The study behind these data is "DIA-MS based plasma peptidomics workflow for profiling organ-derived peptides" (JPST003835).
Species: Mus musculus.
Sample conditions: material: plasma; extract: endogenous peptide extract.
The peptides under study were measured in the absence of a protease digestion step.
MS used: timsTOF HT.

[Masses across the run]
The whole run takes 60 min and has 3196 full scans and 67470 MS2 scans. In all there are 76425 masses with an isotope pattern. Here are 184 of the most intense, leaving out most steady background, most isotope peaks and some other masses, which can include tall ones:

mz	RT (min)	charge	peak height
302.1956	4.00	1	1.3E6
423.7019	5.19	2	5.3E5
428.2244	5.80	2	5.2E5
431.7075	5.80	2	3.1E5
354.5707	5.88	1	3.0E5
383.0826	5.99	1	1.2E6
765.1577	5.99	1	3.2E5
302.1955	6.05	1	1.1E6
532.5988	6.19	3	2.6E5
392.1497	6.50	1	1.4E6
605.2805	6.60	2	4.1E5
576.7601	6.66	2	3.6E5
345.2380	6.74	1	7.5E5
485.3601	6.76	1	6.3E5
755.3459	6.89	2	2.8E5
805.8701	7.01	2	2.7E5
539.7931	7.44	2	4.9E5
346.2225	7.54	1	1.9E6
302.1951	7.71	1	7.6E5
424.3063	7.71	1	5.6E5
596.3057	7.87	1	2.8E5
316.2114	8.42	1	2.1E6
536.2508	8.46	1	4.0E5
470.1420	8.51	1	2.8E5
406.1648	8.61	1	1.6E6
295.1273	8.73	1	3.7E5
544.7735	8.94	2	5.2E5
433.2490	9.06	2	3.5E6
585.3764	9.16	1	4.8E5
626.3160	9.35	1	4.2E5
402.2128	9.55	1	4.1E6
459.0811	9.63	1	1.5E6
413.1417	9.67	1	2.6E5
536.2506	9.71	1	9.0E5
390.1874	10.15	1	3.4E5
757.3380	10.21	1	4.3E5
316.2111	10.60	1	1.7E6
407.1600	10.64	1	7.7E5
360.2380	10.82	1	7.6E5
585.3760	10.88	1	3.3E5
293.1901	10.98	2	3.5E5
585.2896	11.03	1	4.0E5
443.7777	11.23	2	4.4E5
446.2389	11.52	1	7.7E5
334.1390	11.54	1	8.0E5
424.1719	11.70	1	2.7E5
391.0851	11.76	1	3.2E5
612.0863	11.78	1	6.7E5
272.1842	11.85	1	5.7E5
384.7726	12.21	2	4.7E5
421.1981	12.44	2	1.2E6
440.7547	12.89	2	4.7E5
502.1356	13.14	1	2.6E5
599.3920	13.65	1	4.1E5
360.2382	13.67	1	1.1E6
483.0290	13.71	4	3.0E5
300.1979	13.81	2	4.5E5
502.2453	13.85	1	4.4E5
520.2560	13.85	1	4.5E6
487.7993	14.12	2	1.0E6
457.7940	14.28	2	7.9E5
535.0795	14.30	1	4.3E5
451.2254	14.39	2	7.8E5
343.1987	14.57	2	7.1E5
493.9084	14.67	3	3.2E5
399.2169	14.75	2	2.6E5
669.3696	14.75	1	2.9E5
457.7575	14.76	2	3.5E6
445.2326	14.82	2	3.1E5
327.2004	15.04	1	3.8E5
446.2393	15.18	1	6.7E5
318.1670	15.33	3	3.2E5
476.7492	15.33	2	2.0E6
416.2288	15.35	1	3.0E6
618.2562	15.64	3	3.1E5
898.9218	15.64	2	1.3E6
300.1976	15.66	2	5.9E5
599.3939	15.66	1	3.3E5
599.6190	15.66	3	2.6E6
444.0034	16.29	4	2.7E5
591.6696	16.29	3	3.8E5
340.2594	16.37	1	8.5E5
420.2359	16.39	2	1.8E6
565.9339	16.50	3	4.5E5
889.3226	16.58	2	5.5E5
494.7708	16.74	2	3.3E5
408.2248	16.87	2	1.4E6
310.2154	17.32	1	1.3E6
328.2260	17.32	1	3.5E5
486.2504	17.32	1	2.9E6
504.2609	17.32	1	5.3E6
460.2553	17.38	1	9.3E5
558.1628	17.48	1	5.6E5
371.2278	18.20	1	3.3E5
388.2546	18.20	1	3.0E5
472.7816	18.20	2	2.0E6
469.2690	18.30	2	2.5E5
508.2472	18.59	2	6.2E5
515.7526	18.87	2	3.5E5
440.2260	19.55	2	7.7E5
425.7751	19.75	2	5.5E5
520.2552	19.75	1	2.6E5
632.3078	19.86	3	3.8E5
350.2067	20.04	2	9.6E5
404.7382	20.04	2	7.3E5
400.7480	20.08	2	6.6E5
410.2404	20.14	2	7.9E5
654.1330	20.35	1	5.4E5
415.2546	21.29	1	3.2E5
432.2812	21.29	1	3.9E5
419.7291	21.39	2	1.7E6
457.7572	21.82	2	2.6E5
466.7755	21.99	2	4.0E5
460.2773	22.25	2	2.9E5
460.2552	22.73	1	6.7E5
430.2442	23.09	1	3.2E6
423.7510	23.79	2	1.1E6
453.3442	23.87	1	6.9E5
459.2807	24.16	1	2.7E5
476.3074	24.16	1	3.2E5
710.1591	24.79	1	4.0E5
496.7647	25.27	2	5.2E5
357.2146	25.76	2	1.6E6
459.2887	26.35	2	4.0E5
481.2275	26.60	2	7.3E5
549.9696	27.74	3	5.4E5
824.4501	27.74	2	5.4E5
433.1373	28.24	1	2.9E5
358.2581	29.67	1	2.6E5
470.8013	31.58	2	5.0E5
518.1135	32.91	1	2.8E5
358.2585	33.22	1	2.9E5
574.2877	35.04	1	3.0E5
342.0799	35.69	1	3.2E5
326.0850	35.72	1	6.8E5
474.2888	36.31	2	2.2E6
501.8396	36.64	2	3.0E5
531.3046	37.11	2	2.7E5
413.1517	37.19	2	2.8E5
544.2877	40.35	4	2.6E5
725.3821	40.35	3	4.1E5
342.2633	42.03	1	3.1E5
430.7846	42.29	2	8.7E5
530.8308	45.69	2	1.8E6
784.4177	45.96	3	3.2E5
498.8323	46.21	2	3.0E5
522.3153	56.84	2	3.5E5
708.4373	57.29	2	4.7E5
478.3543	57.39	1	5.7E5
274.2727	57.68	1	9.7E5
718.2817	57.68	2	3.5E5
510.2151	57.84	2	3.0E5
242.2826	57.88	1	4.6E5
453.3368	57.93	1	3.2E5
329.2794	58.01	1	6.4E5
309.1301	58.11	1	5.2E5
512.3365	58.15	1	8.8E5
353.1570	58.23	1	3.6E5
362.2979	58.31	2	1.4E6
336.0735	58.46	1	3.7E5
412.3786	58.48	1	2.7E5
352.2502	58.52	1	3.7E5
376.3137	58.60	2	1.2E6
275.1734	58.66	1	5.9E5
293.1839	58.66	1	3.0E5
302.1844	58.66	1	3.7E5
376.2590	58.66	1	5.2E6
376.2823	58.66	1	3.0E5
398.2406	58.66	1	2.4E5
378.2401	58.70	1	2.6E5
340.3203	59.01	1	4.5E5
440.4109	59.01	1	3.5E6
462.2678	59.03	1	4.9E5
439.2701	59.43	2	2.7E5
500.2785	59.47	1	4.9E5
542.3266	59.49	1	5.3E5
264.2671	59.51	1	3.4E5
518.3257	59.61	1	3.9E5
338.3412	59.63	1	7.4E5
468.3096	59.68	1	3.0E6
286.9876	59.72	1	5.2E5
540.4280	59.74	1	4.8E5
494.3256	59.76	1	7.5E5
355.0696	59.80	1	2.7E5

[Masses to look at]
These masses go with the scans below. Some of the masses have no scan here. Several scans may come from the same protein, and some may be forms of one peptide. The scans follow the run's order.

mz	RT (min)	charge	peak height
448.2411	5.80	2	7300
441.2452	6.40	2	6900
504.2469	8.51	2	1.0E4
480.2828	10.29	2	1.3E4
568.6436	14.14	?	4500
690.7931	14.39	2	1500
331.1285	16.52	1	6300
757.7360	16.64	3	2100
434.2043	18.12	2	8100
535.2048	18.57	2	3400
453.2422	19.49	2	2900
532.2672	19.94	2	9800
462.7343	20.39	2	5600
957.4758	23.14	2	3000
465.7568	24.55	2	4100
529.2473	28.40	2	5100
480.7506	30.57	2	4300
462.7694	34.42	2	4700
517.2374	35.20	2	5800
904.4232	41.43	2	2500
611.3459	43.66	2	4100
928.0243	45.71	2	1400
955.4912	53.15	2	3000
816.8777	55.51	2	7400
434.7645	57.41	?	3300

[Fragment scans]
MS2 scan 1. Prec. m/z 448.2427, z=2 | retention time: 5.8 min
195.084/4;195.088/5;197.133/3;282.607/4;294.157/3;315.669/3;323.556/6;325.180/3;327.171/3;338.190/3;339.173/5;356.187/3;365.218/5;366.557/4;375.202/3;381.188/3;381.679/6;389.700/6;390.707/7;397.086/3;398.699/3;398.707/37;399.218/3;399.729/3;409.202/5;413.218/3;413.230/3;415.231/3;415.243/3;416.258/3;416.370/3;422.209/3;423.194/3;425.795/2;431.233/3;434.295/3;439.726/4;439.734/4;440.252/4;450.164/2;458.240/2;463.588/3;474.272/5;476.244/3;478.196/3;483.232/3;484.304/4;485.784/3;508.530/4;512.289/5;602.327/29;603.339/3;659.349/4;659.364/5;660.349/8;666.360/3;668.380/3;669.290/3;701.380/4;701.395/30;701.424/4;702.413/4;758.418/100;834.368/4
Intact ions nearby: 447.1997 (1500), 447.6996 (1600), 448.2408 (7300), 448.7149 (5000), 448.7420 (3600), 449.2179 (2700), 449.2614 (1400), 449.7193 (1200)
Ions assigned: y(4) at 474.272; y(5) +Q at 602.327; y(6) +V at 701.395; y(7) +G at 758.418; b(2) +HG at 195.088; b(3) +V at 294.157; b(6)++ +QAR at 325.180; b(7)++ +E at 389.700; b(7)-NH3++ at 381.188; parent-NH3++ at 439.726
Possible sequences:
- HGVQAREV [high]

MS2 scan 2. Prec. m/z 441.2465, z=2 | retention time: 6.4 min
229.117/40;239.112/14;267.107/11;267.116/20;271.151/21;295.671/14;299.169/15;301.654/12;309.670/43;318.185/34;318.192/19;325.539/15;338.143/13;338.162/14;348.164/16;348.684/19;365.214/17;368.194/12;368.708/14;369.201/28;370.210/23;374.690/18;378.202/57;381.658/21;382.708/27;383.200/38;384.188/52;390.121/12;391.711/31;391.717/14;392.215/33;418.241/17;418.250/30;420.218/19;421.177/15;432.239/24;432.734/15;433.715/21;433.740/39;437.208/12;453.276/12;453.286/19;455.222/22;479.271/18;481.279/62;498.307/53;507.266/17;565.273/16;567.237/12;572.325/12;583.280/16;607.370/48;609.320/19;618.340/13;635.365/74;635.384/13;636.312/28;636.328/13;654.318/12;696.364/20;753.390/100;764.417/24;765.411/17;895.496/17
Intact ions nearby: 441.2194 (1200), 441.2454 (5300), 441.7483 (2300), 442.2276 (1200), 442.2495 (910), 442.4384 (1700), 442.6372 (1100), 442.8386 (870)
Ions assigned: y(3) +HEV at 384.188; y(4) +A at 455.222; y(5) +Q at 583.280; y(6) +I at 696.364; y(6)++ at 348.684; y(7) +G at 753.390; b(5) at 498.307; b(6) +H at 635.365; b(6)++ at 318.185; b(7) +E at 764.417; b(7)++ at 382.708; y(2)-H2O at 229.117; y(4)-H2O at 437.208; y(5)-H2O at 565.273; y(7)-H2O++ at 368.194; b(5)-NH3 at 481.279; b(6)-NH3 at 618.340; b(6)-NH3++ at 309.670; a(6) at 607.370; parent-H2O++ at 432.239; parent-NH3++ at 432.734; int. HE-CO at 239.112; int. HE at 267.107; int. AHE at 338.143; int. GIQA at 370.210
Possible sequences:
- KGIQAHEV [high]

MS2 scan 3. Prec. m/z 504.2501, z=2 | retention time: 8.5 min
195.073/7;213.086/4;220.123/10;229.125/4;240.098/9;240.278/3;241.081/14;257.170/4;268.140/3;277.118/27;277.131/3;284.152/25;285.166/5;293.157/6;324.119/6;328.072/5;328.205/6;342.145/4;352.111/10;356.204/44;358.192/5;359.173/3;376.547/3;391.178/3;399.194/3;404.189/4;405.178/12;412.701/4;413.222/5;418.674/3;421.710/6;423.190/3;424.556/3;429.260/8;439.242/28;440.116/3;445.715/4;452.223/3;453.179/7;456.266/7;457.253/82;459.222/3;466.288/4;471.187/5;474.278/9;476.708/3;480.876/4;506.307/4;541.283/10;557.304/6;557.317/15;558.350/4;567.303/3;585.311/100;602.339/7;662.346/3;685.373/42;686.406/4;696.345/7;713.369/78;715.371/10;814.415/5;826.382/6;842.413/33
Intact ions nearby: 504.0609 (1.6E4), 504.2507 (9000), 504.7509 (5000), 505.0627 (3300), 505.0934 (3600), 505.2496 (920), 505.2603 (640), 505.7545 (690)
Ions assigned: y(3) +QEF at 423.190; b(3) +RGA at 285.166; b(4) +A at 356.204; b(5) +T at 457.253; b(6) +Q at 585.311; b(6)++ at 293.157; b(7) +Q at 713.369; b(8) +E at 842.413; b(8)++ at 421.710; y(2)-H2O at 277.118; y(3)-H2O at 405.178; b(3)-NH3 at 268.140; b(5)-H2O at 439.242; b(5)-H2O++ at 220.123; b(6)-H2O at 567.303; b(6)-H2O++ at 284.152; b(7)-NH3 at 696.345; b(8)-H2O++ at 412.701; a(3) at 257.170; a(5) at 429.260; a(6) at 557.317; a(7) at 685.373; a(8) at 814.415
Possible sequences:
- RGAATQQEF [high]

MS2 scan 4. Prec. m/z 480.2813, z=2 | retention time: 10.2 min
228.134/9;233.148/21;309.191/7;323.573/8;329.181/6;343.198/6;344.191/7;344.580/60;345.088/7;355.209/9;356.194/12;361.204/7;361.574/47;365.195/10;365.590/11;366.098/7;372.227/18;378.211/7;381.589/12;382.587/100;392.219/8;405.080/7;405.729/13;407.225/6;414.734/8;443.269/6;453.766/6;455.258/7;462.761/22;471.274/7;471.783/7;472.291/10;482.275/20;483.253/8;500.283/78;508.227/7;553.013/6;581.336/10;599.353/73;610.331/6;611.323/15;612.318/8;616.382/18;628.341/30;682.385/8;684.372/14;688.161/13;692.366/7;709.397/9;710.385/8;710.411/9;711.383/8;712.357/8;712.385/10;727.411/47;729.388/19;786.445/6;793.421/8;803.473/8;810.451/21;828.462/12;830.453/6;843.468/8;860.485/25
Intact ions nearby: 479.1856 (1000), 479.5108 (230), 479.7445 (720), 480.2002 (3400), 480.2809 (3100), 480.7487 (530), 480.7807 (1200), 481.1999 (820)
Ions assigned: y(2) +TI at 233.148; y(3) +Q at 361.204; y(7) at 803.473; y(8) +G at 860.485; b(4) at 372.227; b(5) +Q at 500.283; b(6) +V at 599.353; b(7) +Q at 727.411; b(8) +T at 828.462; b(8)++ at 414.734; y(3)-H2O at 343.198; y(7)-NH3 at 786.445; y(8)-NH3 at 843.468; b(5)-H2O at 482.275; b(5)-NH3 at 483.253; b(6)-H2O at 581.336; b(7)-H2O at 709.397; b(7)-NH3 at 710.385; b(7)-H2O++ at 355.209; b(8)-H2O at 810.451; b(8)-H2O++ at 405.729; a(5) at 472.291; parent-H2O++ at 471.274; int. QV at 228.134; int. VQT at 329.181; int. QVQ at 356.194
Possible sequences:
- VGSKQVQTI [high]

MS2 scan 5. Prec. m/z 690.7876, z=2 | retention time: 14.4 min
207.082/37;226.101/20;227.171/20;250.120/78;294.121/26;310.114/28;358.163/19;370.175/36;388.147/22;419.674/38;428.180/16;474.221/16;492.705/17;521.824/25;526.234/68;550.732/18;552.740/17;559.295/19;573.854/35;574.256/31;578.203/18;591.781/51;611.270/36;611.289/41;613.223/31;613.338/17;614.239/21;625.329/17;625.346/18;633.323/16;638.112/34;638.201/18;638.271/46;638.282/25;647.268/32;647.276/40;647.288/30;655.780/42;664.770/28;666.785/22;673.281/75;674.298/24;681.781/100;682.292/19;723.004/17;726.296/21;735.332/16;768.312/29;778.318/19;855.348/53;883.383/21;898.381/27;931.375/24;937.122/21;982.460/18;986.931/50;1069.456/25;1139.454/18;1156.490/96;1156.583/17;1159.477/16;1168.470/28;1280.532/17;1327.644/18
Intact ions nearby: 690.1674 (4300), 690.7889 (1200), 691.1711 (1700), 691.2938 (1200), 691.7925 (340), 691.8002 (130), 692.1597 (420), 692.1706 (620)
Ions assigned: y(2) +CK at 250.120; y(4) +FE at 526.234; y(7) +DIE at 883.383; y(9) +GE at 1069.456; y(10) +S at 1156.490; y(11)++ +H at 647.276; b(6) at 613.223; b(7) +I at 726.296; b(8) +E at 855.348; b(8)++ at 428.180; y(10)-NH3 at 1139.454; y(11)-H2O++ at 638.271; b(3)-H2O at 294.121; b(9)-H2O++ at 492.705; parent-H2O++ at 681.781; int. EDI at 358.163
Possible sequences:
- SHSGEDIEFECK [high]

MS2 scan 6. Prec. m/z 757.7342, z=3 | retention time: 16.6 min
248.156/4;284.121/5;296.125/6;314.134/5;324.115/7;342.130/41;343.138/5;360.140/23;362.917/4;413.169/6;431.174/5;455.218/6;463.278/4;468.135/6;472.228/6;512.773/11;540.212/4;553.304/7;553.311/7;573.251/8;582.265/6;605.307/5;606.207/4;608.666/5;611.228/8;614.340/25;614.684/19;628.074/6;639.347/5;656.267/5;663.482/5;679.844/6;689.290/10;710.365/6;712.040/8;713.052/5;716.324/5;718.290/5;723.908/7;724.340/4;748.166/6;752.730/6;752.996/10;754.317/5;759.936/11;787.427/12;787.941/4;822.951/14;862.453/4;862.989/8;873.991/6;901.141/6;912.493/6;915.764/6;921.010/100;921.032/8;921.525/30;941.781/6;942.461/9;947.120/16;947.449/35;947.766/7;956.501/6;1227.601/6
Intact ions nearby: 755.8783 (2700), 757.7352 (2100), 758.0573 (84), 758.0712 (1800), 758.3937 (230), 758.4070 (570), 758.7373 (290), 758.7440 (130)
Ions assigned: y(2) +KT at 248.156; y(16)++ at 787.427; y(17)++ +A at 822.951; y(19)++ +PV at 921.010; b(3) +[Acetyl]-SET at 360.140; b(4) +A at 431.174; b(13) at 1227.601; y(9)-H2O++ at 463.278; y(19)-NH3++ at 912.493; b(3)-H2O at 342.130; b(4)-H2O at 413.169
Possible sequences:
- [Acetyl]-SETAPVAQAASTATEKPAAAKKT [fairly high]

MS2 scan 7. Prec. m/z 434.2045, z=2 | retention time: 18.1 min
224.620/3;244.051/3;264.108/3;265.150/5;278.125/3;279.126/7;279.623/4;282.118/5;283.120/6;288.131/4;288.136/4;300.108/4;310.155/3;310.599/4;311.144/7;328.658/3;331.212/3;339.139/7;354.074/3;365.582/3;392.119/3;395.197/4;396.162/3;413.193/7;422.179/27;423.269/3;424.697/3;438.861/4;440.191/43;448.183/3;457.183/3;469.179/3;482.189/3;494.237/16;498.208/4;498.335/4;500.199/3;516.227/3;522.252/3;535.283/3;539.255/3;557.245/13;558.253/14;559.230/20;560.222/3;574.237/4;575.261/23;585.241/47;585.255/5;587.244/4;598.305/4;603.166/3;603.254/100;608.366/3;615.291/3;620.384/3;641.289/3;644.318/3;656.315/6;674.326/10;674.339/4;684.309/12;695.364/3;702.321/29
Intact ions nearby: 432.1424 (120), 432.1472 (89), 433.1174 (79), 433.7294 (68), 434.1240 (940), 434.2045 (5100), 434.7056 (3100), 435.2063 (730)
Ions assigned: y(2) +VF at 265.150; b(3) +SGH at 282.118; b(4) +G at 339.139; b(5) +T at 440.191; b(6) +Y at 603.254; b(7) +V at 702.321; b(3)-H2O at 264.108; b(5)-H2O at 422.179; b(6)-H2O at 585.241; b(7)-H2O at 684.309; a(4) at 311.144; a(7) at 674.326
Possible sequences:
- SGHGTYVF [fairly high]

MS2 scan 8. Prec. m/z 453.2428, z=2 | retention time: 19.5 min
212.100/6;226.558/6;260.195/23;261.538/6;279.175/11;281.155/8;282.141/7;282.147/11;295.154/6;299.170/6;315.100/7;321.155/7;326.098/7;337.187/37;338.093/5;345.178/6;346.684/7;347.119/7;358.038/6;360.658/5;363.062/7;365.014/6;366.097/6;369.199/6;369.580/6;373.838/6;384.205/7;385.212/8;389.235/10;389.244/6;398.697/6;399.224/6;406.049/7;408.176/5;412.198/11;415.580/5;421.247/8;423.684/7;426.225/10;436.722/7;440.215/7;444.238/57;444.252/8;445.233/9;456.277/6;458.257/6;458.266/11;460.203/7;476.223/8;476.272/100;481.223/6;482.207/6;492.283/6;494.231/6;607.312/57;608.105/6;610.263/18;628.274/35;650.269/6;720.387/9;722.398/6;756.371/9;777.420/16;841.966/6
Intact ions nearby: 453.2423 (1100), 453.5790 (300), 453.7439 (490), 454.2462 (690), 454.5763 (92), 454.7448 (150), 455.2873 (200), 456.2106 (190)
Ions assigned: y(2) +KL at 260.195; y(3) +E at 389.235; y(4) +S at 476.272; y(5) +M at 607.312; y(6) +I at 720.387; y(7) +G at 777.420; b(3) +QGI at 299.170; y(4)-H2O at 458.257; y(5)-H2O++ at 295.154; b(3)-H2O at 281.155; b(3)-NH3 at 282.147; b(4)-H2O at 412.198; b(6)-H2O at 628.274; b(7)-H2O at 756.371; parent-H2O++ at 444.238; int. SEK at 345.178
Possible sequences:
- QGIMSEKL [high]

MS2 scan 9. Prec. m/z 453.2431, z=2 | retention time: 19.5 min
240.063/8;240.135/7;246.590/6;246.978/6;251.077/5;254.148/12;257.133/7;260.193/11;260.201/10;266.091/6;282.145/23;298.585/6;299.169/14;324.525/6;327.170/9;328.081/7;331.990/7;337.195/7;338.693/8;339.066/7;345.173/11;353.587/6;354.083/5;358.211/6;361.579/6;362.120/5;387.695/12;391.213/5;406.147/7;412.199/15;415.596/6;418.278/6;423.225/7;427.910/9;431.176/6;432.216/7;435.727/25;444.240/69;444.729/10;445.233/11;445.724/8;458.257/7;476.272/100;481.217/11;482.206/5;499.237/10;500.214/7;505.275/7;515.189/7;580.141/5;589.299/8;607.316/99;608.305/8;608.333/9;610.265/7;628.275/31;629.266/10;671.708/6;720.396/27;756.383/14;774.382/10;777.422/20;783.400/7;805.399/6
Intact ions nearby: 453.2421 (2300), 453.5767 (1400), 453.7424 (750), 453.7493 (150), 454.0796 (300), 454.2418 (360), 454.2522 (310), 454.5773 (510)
Same precursor as scan 8 and at about the same time. The peaks in common include scan 8's b(3), y(2), y(4), y(5), y(6) and y(7).
Ions assigned: y(2) +KL at 260.193; y(4) +SE at 476.272; y(5) +M at 607.316; y(6) +I at 720.396; y(7) +G at 777.422; b(3) +QGI at 299.169; b(7) at 774.382; b(7)++ at 387.695; y(4)-H2O at 458.257; y(5)-H2O at 589.299; b(3)-NH3 at 282.145; b(4)-H2O at 412.199; b(5)-H2O at 499.237; b(5)-NH3 at 500.214; b(6)-H2O at 628.275; b(6)-NH3 at 629.266; b(7)-H2O at 756.383; parent-H2O++ at 444.240; parent-NH3++ at 444.729; parent-NH3++ iso1 at 445.233
Possible sequences:
- QGIMSEKL [high]

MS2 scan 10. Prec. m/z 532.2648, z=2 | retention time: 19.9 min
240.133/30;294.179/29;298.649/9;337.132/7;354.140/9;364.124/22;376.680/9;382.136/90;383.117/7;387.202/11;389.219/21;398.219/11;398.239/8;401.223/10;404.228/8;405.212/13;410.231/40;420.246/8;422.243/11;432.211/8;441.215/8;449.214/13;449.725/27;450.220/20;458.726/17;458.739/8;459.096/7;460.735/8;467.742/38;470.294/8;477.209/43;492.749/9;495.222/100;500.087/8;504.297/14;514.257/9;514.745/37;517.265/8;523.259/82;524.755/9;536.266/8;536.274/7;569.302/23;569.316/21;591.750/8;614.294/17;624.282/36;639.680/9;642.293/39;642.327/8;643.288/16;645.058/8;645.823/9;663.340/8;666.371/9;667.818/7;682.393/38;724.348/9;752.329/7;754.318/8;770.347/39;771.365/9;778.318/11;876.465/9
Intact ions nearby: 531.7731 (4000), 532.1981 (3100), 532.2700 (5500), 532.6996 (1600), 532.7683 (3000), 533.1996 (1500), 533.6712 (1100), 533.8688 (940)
Ions assigned: y(2) +KF at 294.179; y(3) +Q at 422.243; y(4) +F at 569.302; y(5) +I at 682.393; y(6)++ +H at 410.231; y(7)++ +D at 467.742; b(3) +EDH at 382.136; b(4) +I at 495.222; b(5) +F at 642.293; b(6) +Q at 770.347; b(7)++ +K at 449.725; y(3)-H2O at 404.228; y(3)-NH3 at 405.212; y(7)-H2O++ at 458.739; b(3)-H2O at 364.124; b(4)-H2O at 477.209; b(5)-H2O at 624.282; b(6)-H2O at 752.329; b(7)-NH3++ at 441.215; a(3) at 354.140; a(5) at 614.294; parent-H2O++ at 523.259; int. IFQ at 389.219; int. HIF at 398.219
Possible sequences:
- EDHIFQKF [high]

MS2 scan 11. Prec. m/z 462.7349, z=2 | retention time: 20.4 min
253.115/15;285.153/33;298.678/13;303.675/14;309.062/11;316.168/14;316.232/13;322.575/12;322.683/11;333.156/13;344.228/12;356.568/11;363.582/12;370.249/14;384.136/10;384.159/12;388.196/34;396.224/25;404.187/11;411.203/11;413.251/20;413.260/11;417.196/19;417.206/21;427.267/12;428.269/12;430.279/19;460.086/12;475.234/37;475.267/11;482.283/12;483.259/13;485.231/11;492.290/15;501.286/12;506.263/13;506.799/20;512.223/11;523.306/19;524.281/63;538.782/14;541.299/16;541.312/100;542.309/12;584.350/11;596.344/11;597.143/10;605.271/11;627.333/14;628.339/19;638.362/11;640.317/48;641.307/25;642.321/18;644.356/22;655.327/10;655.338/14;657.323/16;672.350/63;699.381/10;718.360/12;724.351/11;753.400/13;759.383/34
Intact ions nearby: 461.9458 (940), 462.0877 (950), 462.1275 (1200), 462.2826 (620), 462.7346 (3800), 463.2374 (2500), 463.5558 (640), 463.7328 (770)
Ions assigned: y(2) +SF at 253.115; y(3) +M at 384.159; y(4) +Q at 512.223; y(5) +K at 640.317; y(6) +L at 753.400; b(3) +NGL at 285.153; b(4) +K at 413.251; b(5) +Q at 541.312; b(6) +M at 672.350; b(7) +S at 759.383; b(4)-NH3 at 396.224; b(5)-H2O at 523.306; b(5)-NH3 at 524.281; b(6)-NH3 at 655.327; a(6) at 644.356; int. GLKQ at 427.267; int. KQMS at 475.234; int. LKQM at 501.286
Possible sequences:
- NGLKQMSF [high]

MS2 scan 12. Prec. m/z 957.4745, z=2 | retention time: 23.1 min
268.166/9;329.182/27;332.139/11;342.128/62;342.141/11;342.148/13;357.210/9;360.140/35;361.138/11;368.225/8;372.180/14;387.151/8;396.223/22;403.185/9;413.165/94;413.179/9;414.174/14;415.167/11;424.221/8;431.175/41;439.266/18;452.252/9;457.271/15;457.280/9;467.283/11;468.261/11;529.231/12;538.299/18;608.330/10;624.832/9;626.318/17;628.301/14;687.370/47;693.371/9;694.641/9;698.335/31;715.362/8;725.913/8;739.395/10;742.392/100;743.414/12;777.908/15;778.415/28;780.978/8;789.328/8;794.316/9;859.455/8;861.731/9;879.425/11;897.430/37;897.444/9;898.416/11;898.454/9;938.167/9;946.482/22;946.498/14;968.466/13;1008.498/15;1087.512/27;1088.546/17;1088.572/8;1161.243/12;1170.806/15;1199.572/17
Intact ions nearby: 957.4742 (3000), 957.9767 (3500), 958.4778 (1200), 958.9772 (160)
Compared with scan 6, this peptide measures about 357.25 Da lighter. Recurring here: scan 6's b(3) and b(4). Moved by the same mass, divided by the ion's charge: that scan's y(19)++ to 742.392 (y(16)++ here).
Ions assigned: y(4) at 329.182; y(5) +K at 457.280; y(7) +TE at 687.370; y(9) +TA at 859.455; y(10) +S at 946.482; y(12) +AA at 1088.546; y(16)++ at 742.392; y(17)++ +A at 777.908; b(3) +[Acetyl]-SET at 360.140; b(4) +A at 431.175; b(7) +PVA at 698.335; b(9) +QA at 897.430; b(10) +A at 968.466; b(3)-H2O at 342.128; b(4)-H2O at 413.165; b(9)-H2O at 879.425; a(4) at 403.185; int. APV at 268.166; int. PVAQ at 396.223; int. PVAQAA at 538.299
Possible sequences:
- [Acetyl]-SETAPVAQAASTATEKPAAA [high]

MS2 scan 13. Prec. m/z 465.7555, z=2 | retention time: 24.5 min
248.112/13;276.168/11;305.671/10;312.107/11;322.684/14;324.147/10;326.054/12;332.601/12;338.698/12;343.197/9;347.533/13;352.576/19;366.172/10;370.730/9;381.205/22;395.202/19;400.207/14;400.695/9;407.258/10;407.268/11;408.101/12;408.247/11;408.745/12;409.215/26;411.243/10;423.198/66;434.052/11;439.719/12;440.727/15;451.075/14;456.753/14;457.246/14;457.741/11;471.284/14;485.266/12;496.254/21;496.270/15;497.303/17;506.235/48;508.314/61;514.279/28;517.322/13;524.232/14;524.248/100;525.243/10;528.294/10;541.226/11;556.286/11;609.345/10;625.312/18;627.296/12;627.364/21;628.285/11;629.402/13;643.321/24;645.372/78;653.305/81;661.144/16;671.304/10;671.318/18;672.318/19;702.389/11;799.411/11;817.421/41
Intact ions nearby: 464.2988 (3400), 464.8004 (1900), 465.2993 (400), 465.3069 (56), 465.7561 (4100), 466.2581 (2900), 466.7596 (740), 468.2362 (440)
Ions assigned: y(3) +FKL at 407.268; y(4) +T at 508.314; y(5) +H at 645.372; y(7)++ +GL at 408.247; b(4) at 423.198; b(5) +T at 524.248; b(6) +F at 671.318; b(7) +K at 799.411; b(7)++ at 400.207; y(5)-H2O at 627.364; y(6)-H2O++ at 370.730; b(5)-H2O at 506.235; b(6)-H2O at 653.305; a(4) at 395.202; a(5) at 496.254; a(6) at 643.321; parent-H2O++ at 456.753; parent-NH3++ at 457.246; int. HTFK at 514.279
Possible sequences:
- DGLHTFKL [high]

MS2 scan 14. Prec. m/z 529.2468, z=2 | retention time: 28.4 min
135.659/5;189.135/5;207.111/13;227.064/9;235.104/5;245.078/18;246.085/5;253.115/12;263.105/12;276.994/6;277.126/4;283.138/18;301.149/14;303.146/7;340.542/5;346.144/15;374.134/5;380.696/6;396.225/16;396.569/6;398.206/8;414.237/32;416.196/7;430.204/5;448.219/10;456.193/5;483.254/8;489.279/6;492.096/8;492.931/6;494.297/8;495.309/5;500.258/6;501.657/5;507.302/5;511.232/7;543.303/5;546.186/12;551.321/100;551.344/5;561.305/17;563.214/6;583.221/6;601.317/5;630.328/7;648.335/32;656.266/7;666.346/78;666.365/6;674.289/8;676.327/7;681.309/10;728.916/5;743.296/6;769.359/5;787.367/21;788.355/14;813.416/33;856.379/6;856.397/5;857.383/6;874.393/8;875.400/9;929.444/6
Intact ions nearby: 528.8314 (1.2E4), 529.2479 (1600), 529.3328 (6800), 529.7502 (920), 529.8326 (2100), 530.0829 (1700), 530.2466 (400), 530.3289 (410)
Ions assigned: y(2) +SF at 253.115; y(4) +KL at 494.297; y(5) +G at 551.321; y(6) +D at 666.346; y(7) +F at 813.416; b(2) +ED at 245.078; y(2)-H2O at 235.104; y(6)-H2O at 648.335; y(7)-H2O++ at 398.206; b(2)-H2O at 227.064; b(3)-H2O at 374.134; b(5)-H2O at 546.186; b(7)-H2O at 787.367; b(7)-NH3 at 788.355; b(8)-H2O at 874.393; int. DF at 263.105; int. DGK at 301.149; int. DGKL at 414.237; int. FDGK at 448.219
Possible sequences:
- EDFDGKLSF [high]

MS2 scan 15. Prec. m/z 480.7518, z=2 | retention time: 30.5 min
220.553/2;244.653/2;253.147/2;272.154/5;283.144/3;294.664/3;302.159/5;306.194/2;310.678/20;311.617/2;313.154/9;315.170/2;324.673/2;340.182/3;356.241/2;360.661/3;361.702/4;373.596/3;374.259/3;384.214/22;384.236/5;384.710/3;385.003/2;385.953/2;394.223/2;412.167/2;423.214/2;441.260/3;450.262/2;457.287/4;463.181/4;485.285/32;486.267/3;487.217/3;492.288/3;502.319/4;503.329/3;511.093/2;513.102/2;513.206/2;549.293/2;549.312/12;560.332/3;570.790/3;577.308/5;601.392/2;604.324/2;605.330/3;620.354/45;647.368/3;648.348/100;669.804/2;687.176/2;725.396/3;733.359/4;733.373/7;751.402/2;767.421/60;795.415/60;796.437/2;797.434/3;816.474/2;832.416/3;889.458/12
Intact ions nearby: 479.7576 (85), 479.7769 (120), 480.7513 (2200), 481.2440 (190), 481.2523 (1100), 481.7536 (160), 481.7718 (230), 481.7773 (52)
Ions assigned: y(2) +FF at 313.154; y(5) +RTY at 733.373; y(7) +GV at 889.458; b(4) at 384.236; b(5) +T at 485.285; b(6) +Y at 648.348; b(6)++ at 324.673; b(7) +F at 795.415; a(4) at 356.241; a(5) at 457.287; a(6) at 620.354; a(7) at 767.421
Possible sequences:
- AGVRTYFF [high]

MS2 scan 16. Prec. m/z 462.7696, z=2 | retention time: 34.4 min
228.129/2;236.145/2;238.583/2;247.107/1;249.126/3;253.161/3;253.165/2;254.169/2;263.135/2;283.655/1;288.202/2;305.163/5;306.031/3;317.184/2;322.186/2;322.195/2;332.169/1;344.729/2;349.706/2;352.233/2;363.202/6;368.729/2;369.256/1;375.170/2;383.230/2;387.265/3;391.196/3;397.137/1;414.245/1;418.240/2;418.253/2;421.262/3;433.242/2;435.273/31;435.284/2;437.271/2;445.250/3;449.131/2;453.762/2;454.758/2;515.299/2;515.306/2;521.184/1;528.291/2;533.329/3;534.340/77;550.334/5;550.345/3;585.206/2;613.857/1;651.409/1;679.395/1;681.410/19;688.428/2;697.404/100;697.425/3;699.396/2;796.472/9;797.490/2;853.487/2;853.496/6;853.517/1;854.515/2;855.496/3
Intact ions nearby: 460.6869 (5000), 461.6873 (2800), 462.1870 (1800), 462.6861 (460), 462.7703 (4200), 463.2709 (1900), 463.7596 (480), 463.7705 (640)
Ions assigned: y(2) +RF at 322.186; y(3) +L at 435.273; y(4) +V at 534.340; y(5) +Y at 697.404; y(6) +V at 796.472; y(7) +G at 853.496; b(4) at 391.196; y(2)-NH3 at 305.163; y(3)-NH3 at 418.240; a(4) at 363.202; parent-H2O++ at 453.762
Possible sequences:
- AGVYVLRF [high]

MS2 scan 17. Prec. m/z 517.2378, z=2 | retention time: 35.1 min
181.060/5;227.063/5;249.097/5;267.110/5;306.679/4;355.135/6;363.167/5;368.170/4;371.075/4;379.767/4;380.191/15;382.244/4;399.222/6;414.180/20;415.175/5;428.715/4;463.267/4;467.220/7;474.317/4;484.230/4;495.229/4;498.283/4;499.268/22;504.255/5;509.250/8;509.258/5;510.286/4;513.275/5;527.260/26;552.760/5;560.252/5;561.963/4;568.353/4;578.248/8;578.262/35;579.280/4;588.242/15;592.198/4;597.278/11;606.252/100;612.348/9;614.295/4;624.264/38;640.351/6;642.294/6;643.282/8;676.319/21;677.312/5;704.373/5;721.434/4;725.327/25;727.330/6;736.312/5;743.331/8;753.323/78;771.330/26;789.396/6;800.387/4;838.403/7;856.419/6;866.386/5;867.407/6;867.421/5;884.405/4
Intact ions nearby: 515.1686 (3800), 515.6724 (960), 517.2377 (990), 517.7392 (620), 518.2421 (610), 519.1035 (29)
Ions assigned: y(5) at 676.319; y(6) +I at 789.396; b(5) at 624.264; b(6) +F at 771.330; b(7) +L at 884.405; b(2)-H2O at 227.063; b(5)-H2O at 606.252; b(6)-H2O at 753.323; a(6) at 743.331; a(7) at 856.419; int. IEH at 380.191; int. EHF at 414.180; int. IEHF at 527.260
Possible sequences:
- EDIEHFLM [high]

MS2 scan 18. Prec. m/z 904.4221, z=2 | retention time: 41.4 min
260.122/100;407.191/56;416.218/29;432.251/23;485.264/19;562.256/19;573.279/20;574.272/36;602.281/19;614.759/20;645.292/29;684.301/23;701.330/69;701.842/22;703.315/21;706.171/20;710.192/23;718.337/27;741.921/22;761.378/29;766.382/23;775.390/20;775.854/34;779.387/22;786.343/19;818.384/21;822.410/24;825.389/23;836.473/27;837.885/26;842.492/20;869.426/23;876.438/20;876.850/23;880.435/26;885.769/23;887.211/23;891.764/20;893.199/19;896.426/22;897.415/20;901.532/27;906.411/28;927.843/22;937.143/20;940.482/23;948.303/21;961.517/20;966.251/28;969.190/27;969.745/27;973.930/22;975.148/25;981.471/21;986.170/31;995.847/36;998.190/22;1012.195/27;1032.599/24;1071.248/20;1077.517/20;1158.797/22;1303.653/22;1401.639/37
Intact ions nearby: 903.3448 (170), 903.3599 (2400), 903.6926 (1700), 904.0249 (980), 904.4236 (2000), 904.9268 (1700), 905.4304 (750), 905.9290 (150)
Ions assigned: y(3) +SGP at 260.122; y(4) +F at 407.191; y(8) at 876.438; b(11) at 1401.639; b(11)++ at 701.330; b(13)++ +FS at 818.384; b(5)-H2O at 684.301; b(6)-NH3 at 786.343; b(14)-H2O++ at 837.885
Possible sequences:
- EKWEETELDQLFSGP [fairly high]

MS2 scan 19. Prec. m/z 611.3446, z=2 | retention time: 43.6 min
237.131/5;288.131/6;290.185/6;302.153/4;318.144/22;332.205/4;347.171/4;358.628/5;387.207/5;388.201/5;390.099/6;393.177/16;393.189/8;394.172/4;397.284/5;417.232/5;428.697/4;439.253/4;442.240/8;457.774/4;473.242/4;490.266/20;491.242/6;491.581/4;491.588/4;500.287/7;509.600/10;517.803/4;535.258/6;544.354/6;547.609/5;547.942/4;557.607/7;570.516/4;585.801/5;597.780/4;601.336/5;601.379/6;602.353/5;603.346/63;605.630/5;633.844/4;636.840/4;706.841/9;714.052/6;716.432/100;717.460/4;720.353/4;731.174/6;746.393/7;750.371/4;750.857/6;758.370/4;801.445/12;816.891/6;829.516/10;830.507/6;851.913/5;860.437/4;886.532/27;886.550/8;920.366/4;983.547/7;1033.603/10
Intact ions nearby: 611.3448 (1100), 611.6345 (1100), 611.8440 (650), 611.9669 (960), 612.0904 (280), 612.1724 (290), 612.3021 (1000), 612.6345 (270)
Ions assigned: y(4) at 490.266; y(5) +L at 603.346; y(6) +L at 716.432; y(7) +I at 829.516; y(8) +G at 886.532; y(9) +F at 1033.603; b(4) at 393.177; y(4)-NH3 at 473.242; b(3)-H2O at 318.144; b(6)-H2O at 601.336; int. GILL at 397.284
Possible sequences:
- TSFGILLDLSR [high]

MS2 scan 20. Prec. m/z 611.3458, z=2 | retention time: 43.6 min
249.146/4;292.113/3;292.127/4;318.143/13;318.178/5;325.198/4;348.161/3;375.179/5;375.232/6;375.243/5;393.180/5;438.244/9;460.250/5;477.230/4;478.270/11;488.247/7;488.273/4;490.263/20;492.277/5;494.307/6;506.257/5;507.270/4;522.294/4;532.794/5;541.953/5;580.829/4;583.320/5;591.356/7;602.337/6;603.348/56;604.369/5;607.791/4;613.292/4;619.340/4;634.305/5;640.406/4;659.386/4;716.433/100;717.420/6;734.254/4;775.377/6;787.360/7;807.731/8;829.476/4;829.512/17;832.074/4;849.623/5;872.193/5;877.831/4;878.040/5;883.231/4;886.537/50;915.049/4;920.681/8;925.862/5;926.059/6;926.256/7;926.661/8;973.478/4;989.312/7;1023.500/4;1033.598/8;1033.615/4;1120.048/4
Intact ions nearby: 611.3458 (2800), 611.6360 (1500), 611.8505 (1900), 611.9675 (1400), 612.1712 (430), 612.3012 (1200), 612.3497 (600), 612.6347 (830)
Same precursor as scan 19 and at about the same time. Recurring here: scan 19's b(4), y(4), y(5), y(6), y(7), y(8) and y(9).
Ions assigned: y(3) +LSR at 375.232; y(4) +D at 490.263; y(5) +L at 603.348; y(6) +L at 716.433; y(7) +I at 829.512; y(8) +G at 886.537; y(9) +F at 1033.598; b(4) at 393.180; b(5) +I at 506.257; b(6) +L at 619.340; b(3)-H2O at 318.143; b(5)-H2O at 488.247; parent-H2O++ at 602.337; int. SFG at 292.127
Possible sequences:
- TSFGILLDLSR [high]

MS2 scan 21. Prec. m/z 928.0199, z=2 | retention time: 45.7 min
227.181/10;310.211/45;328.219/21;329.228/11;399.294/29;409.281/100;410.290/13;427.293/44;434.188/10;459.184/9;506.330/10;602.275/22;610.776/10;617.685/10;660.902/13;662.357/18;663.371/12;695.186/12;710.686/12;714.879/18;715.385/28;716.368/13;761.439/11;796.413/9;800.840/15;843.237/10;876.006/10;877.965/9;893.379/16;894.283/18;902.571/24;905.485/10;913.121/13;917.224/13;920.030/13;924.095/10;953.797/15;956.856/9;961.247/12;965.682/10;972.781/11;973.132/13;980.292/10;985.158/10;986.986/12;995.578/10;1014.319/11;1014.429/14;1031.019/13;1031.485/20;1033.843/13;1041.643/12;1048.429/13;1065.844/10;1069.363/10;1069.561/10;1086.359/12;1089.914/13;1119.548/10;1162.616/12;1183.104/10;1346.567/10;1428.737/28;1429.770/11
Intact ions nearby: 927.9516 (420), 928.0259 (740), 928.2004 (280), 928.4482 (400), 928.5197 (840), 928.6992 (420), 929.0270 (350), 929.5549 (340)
Ions assigned: y(5) at 434.188; y(9) at 893.379; y(11) +LL at 1119.548; y(14) +PIV at 1428.737; y(14)++ at 714.879; b(3) +IIT at 328.219; b(4) +V at 427.293; b(3)-H2O at 310.211; b(4)-H2O at 409.281; b(5)-H2O at 506.330; a(4) at 399.294; y(14)++ iso1 at 715.385
Possible sequences:
- IITVPIVLLSKDEAAADS [fairly high]

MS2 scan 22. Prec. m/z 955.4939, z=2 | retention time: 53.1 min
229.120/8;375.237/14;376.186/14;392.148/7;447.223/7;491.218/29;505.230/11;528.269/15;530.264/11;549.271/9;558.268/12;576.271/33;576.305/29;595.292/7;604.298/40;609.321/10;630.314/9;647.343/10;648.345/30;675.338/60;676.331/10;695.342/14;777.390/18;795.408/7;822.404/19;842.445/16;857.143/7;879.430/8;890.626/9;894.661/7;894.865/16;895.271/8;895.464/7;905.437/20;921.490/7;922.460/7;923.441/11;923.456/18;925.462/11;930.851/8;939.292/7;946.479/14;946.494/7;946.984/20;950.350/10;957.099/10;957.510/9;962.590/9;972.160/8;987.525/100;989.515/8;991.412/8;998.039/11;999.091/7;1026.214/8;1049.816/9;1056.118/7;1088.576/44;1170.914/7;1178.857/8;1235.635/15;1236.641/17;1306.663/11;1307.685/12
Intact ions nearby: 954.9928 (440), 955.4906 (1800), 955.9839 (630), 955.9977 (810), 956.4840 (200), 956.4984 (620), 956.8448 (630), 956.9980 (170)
Ions assigned: y(3) +SLR at 375.237; y(5) +SW at 648.345; y(8) +PEI at 987.525; y(9) +T at 1088.576; y(10) +F at 1235.635; y(11) +A at 1306.663; b(2) +VE at 229.120; b(3) +F at 376.186; b(4) +D at 491.218; b(5) +L at 604.298; b(6) +A at 675.338; b(7) +F at 822.404; b(8) +T at 923.456; y(10)-H2O++ at 609.321; b(8)-H2O at 905.437; a(5) at 576.305; a(6) at 647.343; parent-H2O++ at 946.479; parent-NH3++ at 946.984; int. EFD at 392.148; int. FDLA at 447.223; int. EFDL at 505.230; y(10) iso1 at 1236.641
Possible sequences:
- VEFDLAFTPEISWSLR [high]

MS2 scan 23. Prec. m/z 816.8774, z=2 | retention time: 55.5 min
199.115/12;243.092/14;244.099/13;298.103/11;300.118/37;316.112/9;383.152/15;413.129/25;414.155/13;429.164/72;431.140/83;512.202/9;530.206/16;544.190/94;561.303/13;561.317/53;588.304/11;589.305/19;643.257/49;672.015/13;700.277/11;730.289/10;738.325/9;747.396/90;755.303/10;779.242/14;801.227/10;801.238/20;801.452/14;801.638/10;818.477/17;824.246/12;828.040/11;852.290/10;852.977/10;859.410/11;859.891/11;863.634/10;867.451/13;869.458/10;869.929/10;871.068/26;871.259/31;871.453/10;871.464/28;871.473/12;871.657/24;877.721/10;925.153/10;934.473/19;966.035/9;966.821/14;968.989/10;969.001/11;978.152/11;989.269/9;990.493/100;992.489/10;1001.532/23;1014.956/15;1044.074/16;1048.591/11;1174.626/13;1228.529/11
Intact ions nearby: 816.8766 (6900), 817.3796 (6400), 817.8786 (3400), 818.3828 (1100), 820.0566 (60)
Ions assigned: y(4) at 561.317; y(5) +W at 747.396; y(7) +GW at 990.493; b(3) +[Acetyl]-AEG at 300.118; b(4) +E at 429.164; b(5) +D at 544.190; b(6) +V at 643.257; b(7) +G at 700.277; b(10) +WWR at 1228.529; int. EGE-H2O at 298.103; int. EGE at 316.112; int. EGED at 431.140
Possible sequences:
- [Acetyl]-AEGEDVGWWRSWL [high]

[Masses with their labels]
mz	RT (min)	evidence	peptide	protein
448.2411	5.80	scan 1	HGVQAREV	Rbm10
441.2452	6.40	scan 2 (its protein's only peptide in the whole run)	KGIQAHEV	Abca8a (rests on one peptide)
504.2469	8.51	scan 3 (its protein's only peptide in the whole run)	RGAATQQEF	Hip1r (rests on one peptide)
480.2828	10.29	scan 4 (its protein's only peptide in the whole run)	VGSKQVQTI	Tbce (rests on one peptide)
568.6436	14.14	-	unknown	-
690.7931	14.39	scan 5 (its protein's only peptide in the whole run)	SHSGEDIEFECK	Cfhr4 (rests on one peptide)
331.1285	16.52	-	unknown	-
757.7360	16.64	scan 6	[Acetyl]-SETAPVAQAASTATEKPAAAKKT	H1-1
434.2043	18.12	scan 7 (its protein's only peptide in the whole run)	SGHGTYVF	Exph5 (rests on one peptide)
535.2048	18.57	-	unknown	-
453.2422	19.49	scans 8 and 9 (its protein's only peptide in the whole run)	QGIMSEKL	Macf1 (rests on one peptide)
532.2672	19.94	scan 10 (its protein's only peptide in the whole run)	EDHIFQKF	Pdcd2 (rests on one peptide)
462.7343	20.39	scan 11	NGLKQMSF	Mug1 (or a close relative)
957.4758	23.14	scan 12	[Acetyl]-SETAPVAQAASTATEKPAAA	H1-1
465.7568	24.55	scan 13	DGLHTFKL	Plekha6
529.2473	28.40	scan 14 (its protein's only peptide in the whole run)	EDFDGKLSF	Efhd1 (rests on one peptide)
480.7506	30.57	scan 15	AGVRTYFF	Plekha6
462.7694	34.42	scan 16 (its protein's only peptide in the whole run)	AGVYVLRF	Sec14l4 (rests on one peptide)
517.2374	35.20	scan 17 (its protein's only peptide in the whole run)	EDIEHFLM	Irf7 (rests on one peptide)
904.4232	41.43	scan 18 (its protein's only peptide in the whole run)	EKWEETELDQLFSGP	Mertk (rests on one peptide)
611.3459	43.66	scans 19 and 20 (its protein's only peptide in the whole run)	TSFGILLDLSR	Adgrg2 (rests on one peptide)
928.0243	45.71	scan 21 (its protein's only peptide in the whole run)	IITVPIVLLSKDEAAADS	Dpp4 (rests on one peptide)
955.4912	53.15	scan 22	VEFDLAFTPEISWSLR	Mug1
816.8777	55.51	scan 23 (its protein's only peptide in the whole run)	[Acetyl]-AEGEDVGWWRSWL	Bsdc1 (rests on one peptide)
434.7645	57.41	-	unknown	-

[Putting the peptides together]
- Scans 6 and 12: 2 peptides of Histone H1.1 (H1-1, P43275). These scans cover residues 2-24 of its 213 residues.
- Scans 11 and 22: 2 peptides of Murinoglobulin-1 (Mug1, P28665). These scans cover residues 185-192 and 693-708 of its 1476 residues. 1 of the peptides could also come from a close relative.
- Scans 13 and 15: 2 peptides of Pleckstrin homology domain-containing family A member 6 (Plekha6, Q7TQG1). These scans cover residues 131-138 and 592-599 of its 1173 residues.